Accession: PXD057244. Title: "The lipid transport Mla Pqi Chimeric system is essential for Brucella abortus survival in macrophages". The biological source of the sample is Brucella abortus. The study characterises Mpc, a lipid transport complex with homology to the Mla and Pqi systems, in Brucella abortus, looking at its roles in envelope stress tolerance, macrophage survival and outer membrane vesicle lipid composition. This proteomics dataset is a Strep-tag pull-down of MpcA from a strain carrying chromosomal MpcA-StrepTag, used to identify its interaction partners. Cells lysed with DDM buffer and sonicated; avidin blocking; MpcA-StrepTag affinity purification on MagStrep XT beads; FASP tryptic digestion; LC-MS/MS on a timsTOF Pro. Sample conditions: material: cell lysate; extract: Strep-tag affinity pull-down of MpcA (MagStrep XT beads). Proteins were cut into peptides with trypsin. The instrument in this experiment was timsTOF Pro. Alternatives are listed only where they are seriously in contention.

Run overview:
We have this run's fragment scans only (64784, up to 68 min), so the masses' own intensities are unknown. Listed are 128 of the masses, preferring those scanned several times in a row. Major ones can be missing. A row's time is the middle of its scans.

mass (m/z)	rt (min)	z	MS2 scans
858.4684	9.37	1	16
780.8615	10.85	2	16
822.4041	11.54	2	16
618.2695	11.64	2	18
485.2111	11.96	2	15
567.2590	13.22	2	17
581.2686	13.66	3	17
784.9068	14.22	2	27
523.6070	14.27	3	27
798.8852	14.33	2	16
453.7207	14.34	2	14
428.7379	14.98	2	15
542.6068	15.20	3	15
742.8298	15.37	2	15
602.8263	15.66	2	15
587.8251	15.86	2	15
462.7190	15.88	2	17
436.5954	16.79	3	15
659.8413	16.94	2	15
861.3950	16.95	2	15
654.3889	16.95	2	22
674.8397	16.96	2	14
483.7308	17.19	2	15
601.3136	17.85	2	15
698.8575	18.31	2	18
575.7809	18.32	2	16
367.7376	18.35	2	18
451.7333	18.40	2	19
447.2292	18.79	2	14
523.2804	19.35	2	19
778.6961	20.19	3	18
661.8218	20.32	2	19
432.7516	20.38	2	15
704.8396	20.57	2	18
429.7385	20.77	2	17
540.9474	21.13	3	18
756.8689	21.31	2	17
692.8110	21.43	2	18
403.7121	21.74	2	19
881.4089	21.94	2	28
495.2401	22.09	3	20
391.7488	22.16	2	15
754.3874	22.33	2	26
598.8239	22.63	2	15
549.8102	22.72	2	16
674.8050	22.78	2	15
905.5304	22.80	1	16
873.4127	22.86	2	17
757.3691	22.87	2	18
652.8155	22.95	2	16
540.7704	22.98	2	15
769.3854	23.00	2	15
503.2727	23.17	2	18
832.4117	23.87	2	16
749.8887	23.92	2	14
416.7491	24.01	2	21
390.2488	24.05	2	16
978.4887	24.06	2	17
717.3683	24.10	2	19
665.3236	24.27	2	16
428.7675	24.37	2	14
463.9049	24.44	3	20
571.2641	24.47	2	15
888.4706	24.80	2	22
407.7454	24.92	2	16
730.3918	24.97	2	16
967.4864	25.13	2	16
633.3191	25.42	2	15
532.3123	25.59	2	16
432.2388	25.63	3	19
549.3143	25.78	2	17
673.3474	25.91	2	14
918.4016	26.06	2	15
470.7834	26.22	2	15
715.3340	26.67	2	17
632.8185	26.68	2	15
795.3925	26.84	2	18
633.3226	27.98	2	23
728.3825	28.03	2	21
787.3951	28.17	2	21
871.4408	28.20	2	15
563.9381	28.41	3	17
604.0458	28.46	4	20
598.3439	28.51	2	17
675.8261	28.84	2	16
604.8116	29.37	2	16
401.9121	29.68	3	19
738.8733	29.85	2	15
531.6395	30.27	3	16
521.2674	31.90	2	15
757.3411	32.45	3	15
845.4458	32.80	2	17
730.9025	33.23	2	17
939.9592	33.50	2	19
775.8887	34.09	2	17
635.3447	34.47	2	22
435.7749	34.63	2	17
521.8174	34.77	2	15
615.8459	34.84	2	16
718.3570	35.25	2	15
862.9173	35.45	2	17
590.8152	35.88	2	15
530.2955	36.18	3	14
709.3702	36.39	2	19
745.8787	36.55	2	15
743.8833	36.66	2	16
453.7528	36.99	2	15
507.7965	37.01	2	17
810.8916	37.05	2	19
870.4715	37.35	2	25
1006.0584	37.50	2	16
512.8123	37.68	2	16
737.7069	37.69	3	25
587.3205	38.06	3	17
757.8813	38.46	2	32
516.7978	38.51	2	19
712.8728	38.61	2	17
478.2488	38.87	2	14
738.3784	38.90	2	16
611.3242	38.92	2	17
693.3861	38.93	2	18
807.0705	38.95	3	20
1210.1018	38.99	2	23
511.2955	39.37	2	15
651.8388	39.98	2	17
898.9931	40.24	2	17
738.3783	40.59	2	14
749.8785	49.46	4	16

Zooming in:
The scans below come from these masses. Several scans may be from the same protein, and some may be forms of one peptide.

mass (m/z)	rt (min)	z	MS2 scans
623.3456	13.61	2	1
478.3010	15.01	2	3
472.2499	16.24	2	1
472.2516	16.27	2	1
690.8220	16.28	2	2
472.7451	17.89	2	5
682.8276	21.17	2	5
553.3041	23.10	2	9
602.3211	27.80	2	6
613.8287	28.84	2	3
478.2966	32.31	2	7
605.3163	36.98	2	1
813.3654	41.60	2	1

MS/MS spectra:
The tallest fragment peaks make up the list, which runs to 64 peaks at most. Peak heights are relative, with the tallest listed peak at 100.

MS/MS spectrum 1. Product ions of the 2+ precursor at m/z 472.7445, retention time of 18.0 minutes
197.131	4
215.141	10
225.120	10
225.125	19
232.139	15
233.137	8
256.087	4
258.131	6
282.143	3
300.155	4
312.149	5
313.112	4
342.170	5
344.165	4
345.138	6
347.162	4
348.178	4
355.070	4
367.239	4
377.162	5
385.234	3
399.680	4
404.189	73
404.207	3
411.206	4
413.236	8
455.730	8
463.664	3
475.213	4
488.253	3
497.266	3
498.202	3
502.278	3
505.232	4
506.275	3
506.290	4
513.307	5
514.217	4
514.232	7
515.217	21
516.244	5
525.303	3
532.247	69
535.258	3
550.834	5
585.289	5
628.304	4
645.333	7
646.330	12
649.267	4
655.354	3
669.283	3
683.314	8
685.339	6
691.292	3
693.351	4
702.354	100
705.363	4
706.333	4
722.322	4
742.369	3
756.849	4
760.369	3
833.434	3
Ion assignments: y2 (232.139), y3 (347.162), y4 (404.189), y5 (532.247), y6 (645.333), y7 (702.354), b3 (300.155), b4 (413.236), y5-NH3 (515.217), y6-NH3 (628.304), y7-NH3 (685.339), b2-H2O (225.125), b3-H2O (282.143), a2 (215.141)
Plausible peptides:
#1 ELGLQGN[Deamidated]GR (secure, 99%)
Source protein: PmbA (pmbA, Q579N4)

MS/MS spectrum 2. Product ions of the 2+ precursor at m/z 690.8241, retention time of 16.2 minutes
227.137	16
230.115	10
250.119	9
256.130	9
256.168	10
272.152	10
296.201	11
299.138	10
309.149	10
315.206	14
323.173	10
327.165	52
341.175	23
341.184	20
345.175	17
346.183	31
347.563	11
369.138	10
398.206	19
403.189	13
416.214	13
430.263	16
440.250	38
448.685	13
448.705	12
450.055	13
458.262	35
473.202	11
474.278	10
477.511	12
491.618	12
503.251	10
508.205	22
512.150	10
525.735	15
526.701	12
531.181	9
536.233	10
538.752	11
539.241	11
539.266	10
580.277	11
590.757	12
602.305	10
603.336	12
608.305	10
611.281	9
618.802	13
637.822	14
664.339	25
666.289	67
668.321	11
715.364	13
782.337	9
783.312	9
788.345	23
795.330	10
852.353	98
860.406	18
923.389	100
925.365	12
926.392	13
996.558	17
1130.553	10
Ion assignments: y6 (666.289), y7 (795.330), y8 (852.353), y9 (923.389), b4 (345.175), b5 (458.262), b8 (715.364), y12-CH4SO (1130.553), b3-H2O (256.130), b4-H2O (327.165), b5-H2O (440.250), internal AIA (256.168)
Plausible peptides:
#1 SVSAIAGEGTGM[Oxidation]ER (probable, 90%)
Source protein: PmbA (pmbA, Q579N4)

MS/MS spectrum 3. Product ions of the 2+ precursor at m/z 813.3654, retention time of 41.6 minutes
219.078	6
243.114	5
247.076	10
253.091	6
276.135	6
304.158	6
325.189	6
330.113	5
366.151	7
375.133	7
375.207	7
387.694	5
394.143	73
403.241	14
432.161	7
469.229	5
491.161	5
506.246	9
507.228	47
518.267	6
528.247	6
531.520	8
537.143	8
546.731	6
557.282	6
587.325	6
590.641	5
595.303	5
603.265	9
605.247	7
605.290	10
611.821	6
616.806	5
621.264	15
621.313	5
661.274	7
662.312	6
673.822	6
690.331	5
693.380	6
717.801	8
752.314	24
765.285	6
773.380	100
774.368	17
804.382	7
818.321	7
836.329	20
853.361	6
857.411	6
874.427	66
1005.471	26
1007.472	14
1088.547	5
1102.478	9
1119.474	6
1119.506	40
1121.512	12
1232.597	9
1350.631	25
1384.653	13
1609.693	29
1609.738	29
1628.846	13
Ion assignments: y5 (605.290), y7 (773.380), y8 (874.427), y9 (1005.471), y10 (1119.506), y11 (1232.597), y11++ (616.806), y12++ (690.331), b2 (247.076), b3 (394.143), b4 (507.228), b5 (621.264), b6 (752.314), b7 (853.361), y8-NH3 (857.411), y10-NH3 (1102.478), b5-H2O (603.265), b7-NH3 (836.329), a2 (219.078), a3 (366.151), internal MFLN (506.246)
Plausible peptides:
#1 DMFLNMTPASDIDR (secure, 99%)
Source protein: PmbA (pmbA, Q579N4)

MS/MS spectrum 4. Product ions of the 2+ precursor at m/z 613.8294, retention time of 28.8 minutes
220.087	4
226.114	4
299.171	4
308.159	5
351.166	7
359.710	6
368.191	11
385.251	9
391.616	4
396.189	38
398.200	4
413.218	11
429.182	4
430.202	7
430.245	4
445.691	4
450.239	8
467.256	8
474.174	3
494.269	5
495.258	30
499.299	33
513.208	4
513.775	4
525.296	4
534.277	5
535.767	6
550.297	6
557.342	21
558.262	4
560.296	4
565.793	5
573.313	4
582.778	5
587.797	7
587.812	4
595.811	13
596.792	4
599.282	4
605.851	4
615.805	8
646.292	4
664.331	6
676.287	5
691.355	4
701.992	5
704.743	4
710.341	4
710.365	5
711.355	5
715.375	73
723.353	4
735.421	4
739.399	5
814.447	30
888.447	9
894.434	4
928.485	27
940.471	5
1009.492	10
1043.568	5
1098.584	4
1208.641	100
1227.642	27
Ion assignments: y3 (385.251), y4 (499.299), y6 (715.375), y7 (814.447), y8 (928.485), y10 (1098.584), b3 (299.171), b4 (413.218), b4-NH3 (396.189), b5-H2O (494.269), b5-NH3 (495.258), b7-H2O (710.341)
Plausible peptides:
#1 QGINVTDNPLR (secure, 99%)
Source protein: PmbA (pmbA, Q579N4)

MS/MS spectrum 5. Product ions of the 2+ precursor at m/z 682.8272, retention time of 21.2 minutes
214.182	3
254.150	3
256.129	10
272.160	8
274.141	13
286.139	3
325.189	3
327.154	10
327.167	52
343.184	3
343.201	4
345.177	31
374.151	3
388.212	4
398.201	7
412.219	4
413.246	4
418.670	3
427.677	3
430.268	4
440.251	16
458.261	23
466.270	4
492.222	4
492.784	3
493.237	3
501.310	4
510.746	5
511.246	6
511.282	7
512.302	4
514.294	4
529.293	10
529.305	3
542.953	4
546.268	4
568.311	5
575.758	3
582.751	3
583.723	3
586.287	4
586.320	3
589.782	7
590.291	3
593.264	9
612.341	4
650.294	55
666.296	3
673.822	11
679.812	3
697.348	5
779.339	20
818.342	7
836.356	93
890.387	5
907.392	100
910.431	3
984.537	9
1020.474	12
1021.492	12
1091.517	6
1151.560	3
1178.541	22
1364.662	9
Against scan 2, the neutral mass is about 15.99 Da lighter. Recurring here: that scan's b4 and b5. Shifted by that mass: scan 2's y6 to 650.294, y7 to 779.339, y8 to 836.356, y9 to 907.392.
Ion assignments: y4 (492.222), y5 (593.264), y6 (650.294), y7 (779.339), y8 (836.356), y9 (907.392), y10 (1020.474), y10++ (510.746), y11 (1091.517), y11++ (546.268), y12 (1178.541), y12++ (589.782), b3 (274.141), b4 (345.177), b5 (458.261), b6 (529.293), b7 (586.320), y8-H2O (818.342), b3-H2O (256.129), b4-H2O (327.167), b5-H2O (440.251), b6-H2O (511.282), b7-H2O (568.311), b8-H2O (697.348), a5 (430.268), prec-H2O++ (673.822), internal SAI-H2O (254.150), internal SAI (272.160), y10++ M+1 (511.246)
Plausible peptides:
#1 SVSAIAGEGTGMER (secure, 99%)
Source protein: PmbA (pmbA, Q579N4)

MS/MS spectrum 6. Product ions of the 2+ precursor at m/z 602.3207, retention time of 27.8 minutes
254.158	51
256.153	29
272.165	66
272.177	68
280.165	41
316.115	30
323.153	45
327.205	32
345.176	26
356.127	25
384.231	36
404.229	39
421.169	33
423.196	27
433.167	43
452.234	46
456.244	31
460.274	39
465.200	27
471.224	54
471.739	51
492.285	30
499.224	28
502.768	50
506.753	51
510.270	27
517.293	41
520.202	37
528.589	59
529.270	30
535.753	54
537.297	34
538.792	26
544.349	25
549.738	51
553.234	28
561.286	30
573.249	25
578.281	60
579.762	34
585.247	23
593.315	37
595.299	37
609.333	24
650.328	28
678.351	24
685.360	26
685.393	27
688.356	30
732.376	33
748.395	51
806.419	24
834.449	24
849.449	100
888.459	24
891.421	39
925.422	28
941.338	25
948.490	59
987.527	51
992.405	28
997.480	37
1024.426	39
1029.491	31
Ion assignments: y6 (748.395), y7 (849.449), b5 (456.244), b6-H2O (537.297), prec-H2O++ (593.315)
Plausible peptides:
#1 TGPVTVVYDPR (uncertain, 60%)
Source protein: PmbA (pmbA, Q579N4), if the peptide is right

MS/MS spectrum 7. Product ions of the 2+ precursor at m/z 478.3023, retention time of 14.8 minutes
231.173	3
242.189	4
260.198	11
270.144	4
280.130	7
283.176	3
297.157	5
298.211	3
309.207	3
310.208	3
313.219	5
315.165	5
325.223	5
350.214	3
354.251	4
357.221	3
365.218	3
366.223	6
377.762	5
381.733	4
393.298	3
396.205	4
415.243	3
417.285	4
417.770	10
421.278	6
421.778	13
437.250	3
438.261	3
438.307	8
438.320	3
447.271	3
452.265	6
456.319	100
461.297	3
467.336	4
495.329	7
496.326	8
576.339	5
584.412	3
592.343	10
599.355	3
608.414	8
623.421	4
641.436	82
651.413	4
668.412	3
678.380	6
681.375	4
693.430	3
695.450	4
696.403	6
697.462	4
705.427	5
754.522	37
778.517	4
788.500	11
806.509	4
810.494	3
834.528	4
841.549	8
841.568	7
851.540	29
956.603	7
Ion assignments: y2 (260.198), y4 (456.319), y5 (584.412), y6 (641.436), y7 (754.522), y7++ (377.762), y8 (841.549), y8++ (421.278), b3 (315.165), b7 (696.403), y4-H2O (438.307), b3-H2O (297.157), a7 (668.412), internal GKP (283.176), internal KPV (325.223)
Plausible peptides:
#1 NSLGKPVLK (secure, 99%)
Source protein: PmbA (pmbA, Q579N4)

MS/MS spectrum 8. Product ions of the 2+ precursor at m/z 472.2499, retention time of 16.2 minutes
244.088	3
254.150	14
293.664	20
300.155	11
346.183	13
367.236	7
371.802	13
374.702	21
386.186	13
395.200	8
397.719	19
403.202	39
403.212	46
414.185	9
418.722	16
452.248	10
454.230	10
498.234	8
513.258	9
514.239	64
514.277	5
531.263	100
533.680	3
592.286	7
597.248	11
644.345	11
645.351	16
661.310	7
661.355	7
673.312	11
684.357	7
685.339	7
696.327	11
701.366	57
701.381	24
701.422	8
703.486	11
Relative to scan 1, the neutral mass is about 0.99 Da lighter. The peaks in common include scan 1's b3. Shifted by that mass: that scan's y4 to 403.202, y5 to 531.263, y6 to 644.345, y7 to 701.366.
Ion assignments: y3 (346.183), y4 (403.202), y5 (531.263), y6 (644.345), y7 (701.366), b3 (300.155), y5-NH3 (514.239)
Plausible peptides:
#1 ELGLQGNGR (secure, 99%)
Source protein: PmbA (pmbA, Q579N4)

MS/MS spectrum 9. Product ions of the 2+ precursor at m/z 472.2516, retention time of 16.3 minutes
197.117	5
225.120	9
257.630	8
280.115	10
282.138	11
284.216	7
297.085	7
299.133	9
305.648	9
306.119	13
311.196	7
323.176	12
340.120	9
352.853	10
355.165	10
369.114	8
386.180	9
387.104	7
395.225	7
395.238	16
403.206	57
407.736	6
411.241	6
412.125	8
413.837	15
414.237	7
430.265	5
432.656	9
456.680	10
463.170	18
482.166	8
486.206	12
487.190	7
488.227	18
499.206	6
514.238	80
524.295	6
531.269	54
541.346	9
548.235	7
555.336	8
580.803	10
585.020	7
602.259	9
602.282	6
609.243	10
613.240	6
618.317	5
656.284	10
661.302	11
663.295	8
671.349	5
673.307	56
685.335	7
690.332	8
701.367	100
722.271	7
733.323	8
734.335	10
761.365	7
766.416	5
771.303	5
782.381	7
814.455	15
Same precursor as scan 8 and at about the same time. Recurring here: that scan's y4, y5 and y7.
Ion assignments: y4 (403.206), y5 (531.269), y7 (701.367), y8 (814.455), y8++ (407.736), y4-NH3 (386.180), y5-NH3 (514.238), b2-H2O (225.120), b4-H2O (395.225)
Plausible peptides:
#1 ELGLQGNGR (secure, 99%)
Source protein: PmbA (pmbA, Q579N4)

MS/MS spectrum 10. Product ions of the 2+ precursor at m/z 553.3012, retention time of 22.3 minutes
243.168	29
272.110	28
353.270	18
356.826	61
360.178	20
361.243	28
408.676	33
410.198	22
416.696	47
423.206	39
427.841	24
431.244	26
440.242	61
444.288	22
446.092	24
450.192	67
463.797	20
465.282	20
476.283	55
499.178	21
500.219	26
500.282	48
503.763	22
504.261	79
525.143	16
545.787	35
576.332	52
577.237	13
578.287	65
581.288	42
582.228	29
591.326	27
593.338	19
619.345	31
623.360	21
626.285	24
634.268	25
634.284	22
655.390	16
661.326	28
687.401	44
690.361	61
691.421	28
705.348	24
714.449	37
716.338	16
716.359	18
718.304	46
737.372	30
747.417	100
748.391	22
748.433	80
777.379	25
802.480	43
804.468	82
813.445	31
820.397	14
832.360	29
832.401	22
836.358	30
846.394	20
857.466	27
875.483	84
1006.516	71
Ion assignments: y3 (361.243), y5 (591.326), y7 (747.417), y8 (875.483), y9 (1006.516), y9++ (503.763), b8 (846.394), y2-NH3 (243.168), y8-H2O (857.466), b6-H2O (626.285)
Plausible peptides:
#1 VMQGVETTLK (secure, 99%)
Source protein: DUF1499 domain-containing protein (BruAb1_0526, Q57EL9)

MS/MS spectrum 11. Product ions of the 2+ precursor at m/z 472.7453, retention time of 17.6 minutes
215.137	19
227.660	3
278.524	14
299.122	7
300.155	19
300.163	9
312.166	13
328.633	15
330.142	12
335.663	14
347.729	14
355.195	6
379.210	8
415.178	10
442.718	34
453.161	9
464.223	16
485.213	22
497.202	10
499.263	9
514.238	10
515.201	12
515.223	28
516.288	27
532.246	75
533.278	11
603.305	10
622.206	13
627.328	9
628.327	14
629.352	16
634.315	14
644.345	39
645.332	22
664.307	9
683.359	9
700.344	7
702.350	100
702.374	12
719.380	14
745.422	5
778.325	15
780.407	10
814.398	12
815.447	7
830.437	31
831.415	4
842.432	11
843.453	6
Same precursor as scan 1 and at about the same time. Recurring here: that scan's b3, y5, y6 and y7.
Ion assignments: y5 (532.246), y6 (645.332), y7 (702.350), b3 (300.155), y3-NH3 (330.142), y5-NH3 (515.223), a2 (215.137)
Plausible peptides:
#1 ELGLQGN[Deamidated]GR (probable, 95%)
Source protein: PmbA (pmbA, Q579N4)

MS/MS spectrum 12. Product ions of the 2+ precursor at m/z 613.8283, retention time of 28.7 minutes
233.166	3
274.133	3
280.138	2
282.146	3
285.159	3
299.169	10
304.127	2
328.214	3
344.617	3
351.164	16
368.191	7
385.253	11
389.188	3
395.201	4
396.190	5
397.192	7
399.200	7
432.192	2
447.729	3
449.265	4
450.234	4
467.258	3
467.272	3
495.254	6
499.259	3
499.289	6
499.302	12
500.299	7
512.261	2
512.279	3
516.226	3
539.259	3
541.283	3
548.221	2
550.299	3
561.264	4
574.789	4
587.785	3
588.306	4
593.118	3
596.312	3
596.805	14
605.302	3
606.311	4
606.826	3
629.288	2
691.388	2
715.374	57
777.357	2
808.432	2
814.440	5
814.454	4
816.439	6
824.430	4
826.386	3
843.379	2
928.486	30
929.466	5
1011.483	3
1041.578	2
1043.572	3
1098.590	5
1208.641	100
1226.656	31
The same precursor as scan 4 and at about the same time. Recurring here: that scan's b3, y3, y4, y6, y7, y8 and y10.
Ion assignments: y3 (385.253), y4 (499.302), y6 (715.374), y7 (814.440), y8 (928.486), y9 (1041.578), y10 (1098.590), b3 (299.169), b5 (512.279), y10-NH3++ (541.283), b3-NH3 (282.146), b4-H2O (395.201), b4-NH3 (396.190), b5-NH3 (495.254), b6-NH3 (596.312), prec (1226.656)
Plausible peptides:
#1 QGINVTDNPLR (secure, 99%)
Source protein: PmbA (pmbA, Q579N4)

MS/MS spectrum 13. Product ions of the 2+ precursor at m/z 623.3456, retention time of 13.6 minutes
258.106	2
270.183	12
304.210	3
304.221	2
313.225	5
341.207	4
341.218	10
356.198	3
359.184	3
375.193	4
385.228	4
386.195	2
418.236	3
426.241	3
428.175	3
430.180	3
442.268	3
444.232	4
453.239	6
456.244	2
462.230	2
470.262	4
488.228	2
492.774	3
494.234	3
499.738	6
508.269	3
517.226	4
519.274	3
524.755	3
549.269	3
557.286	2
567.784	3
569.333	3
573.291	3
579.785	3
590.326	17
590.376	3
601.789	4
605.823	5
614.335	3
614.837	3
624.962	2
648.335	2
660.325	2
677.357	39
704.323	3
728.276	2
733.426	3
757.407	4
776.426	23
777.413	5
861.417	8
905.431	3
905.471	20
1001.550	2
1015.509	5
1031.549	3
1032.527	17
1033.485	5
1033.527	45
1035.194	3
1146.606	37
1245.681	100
Ion assignments: y3 (418.236), y5 (590.326), y6 (677.357), y7 (776.426), y8 (905.471), y8++ (453.239), y10 (1033.527), y11 (1146.606), b3 (270.183), b4 (341.218), b5 (470.262), b6 (569.333), b8 (757.407), y5-NH3 (573.291), y6-NH3 (660.325), y8-H2O++ (444.232), y10-H2O (1015.509), y10-H2O++ (508.269), a4 (313.225), a5 (442.268), prec-H2O++ (614.335), prec-NH3++ (614.837), prec (1245.681)
Plausible peptides:
#1 VIGAEVSTADRK (secure, 99%)
Source protein: DUF58 domain-containing protein (BruAb1_1546, Q57BW1)

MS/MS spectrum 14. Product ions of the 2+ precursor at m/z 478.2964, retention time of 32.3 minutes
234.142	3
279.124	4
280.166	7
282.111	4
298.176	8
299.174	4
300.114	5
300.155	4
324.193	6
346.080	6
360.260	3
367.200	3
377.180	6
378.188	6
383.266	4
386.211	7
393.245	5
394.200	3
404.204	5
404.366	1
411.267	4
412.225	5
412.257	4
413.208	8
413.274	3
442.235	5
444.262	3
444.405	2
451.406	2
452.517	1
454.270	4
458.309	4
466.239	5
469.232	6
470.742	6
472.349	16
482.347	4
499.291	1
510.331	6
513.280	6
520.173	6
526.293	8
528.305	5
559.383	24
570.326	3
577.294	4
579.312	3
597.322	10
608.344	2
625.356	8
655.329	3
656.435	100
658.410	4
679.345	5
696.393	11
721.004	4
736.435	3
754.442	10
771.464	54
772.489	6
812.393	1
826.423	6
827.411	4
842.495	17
Ion assignments: y4 (472.349), y5 (559.383), y6 (656.435), y7 (771.464), y8 (842.495), b3 (300.155), b6 (597.322), y7-NH3 (754.442), b6-H2O (579.312), internal PSL-H2O (280.166), internal PSL (298.176), internal SLLV (413.274), internal PSLLV (510.331)
Plausible peptides:
#1 LADPSLLVK (secure, 99%)
Source protein: PmbA (pmbA, Q579N4)

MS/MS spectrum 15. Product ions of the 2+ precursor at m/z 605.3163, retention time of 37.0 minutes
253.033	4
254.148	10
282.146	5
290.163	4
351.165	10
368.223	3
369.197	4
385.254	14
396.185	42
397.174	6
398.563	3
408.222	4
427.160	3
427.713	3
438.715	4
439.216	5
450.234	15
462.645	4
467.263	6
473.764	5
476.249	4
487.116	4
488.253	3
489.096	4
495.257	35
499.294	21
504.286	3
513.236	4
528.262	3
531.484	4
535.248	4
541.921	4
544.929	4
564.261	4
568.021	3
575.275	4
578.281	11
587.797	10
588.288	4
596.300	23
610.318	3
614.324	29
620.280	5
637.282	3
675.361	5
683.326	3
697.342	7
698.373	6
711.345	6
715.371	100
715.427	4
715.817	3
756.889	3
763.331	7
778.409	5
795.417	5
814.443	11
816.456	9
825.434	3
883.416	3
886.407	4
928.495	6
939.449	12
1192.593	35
Compared with scan 12, this peptide measures about 17.02 Da lighter. Recurring here: that scan's y3, y4, y6, y7 and y8. Moved by the same mass: that scan's b3 to 282.146, b5 to 495.257.
Ion assignments: y3 (385.254), y4 (499.294), y5 (614.324), y6 (715.371), y7 (814.443), y8 (928.495), b3 (282.146), b4 (396.185), b5 (495.257), b6 (596.300), b7 (711.345), y3-NH3 (368.223), a3 (254.148), a5 (467.263)
Plausible peptides:
#1 [Gln->pyro-Glu]-QGINVTDNPLR (secure, 99%)
Source protein: PmbA (pmbA, Q579N4)

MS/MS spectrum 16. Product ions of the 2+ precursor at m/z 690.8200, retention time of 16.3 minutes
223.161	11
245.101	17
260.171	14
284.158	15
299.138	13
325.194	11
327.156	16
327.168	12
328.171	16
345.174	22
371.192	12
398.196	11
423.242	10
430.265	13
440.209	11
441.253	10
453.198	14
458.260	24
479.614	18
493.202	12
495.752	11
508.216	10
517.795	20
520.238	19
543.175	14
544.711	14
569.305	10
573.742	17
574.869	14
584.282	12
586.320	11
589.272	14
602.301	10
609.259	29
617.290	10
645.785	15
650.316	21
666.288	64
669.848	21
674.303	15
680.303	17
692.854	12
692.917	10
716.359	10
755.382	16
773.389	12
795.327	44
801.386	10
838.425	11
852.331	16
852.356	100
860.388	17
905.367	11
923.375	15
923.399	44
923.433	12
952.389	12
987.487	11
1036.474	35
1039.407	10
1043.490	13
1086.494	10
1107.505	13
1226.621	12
Same precursor as scan 2 and at about the same time. Recurring here: that scan's b4, b5, y6, y7, y8 and y9.
Ion assignments: y4 (508.216), y5 (609.259), y6 (666.288), y7 (795.327), y8 (852.356), y9 (923.399), y10 (1036.474), y11 (1107.505), b4 (345.174), b5 (458.260), b7 (586.320), y9-H2O (905.367), y9-H2O++ (453.198), y12-NH3++ (589.272), b4-H2O (327.168), a5 (430.265), internal IAGE (371.192)
Plausible peptides:
#1 SVSAIAGEGTGM[Oxidation]ER (probable, 90%)
Source protein: PmbA (pmbA, Q579N4)

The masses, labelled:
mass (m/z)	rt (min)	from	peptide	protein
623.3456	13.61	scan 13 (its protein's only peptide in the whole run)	VIGAEVSTADRK	DUF58 domain-containing protein (Q57BW1) (rests on one peptide)
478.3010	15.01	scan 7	NSLGKPVLK	pmbA
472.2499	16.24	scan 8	ELGLQGNGR	pmbA
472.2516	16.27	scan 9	ELGLQGNGR	pmbA
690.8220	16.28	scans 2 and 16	SVSAIAGEGTGM[Oxidation]ER	pmbA
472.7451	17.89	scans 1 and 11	ELGLQGN[Deamidated]GR	pmbA
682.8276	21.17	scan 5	SVSAIAGEGTGMER	pmbA
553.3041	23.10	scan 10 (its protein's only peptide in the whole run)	VMQGVETTLK	DUF1499 domain-containing protein (Q57EL9) (rests on one peptide)
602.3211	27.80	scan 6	TGPVTVVYDPR (uncertain)	pmbA, if the peptide is right
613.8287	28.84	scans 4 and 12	QGINVTDNPLR	pmbA
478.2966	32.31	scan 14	LADPSLLVK	pmbA
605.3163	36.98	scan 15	[Gln->pyro-Glu]-QGINVTDNPLR	pmbA
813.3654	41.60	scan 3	DMFLNMTPASDIDR	pmbA

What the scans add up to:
- Scans 1, 2, 3, 4, 5, 7, 8, 9, 11, 12, 14, 15 and 16: 6 peptides of PmbA (pmbA, Q579N4). These scans cover residues 102-110, 180-193, 268-287, 326-334 and 415-428 of its 447 residues. Scan 6 may belong here too.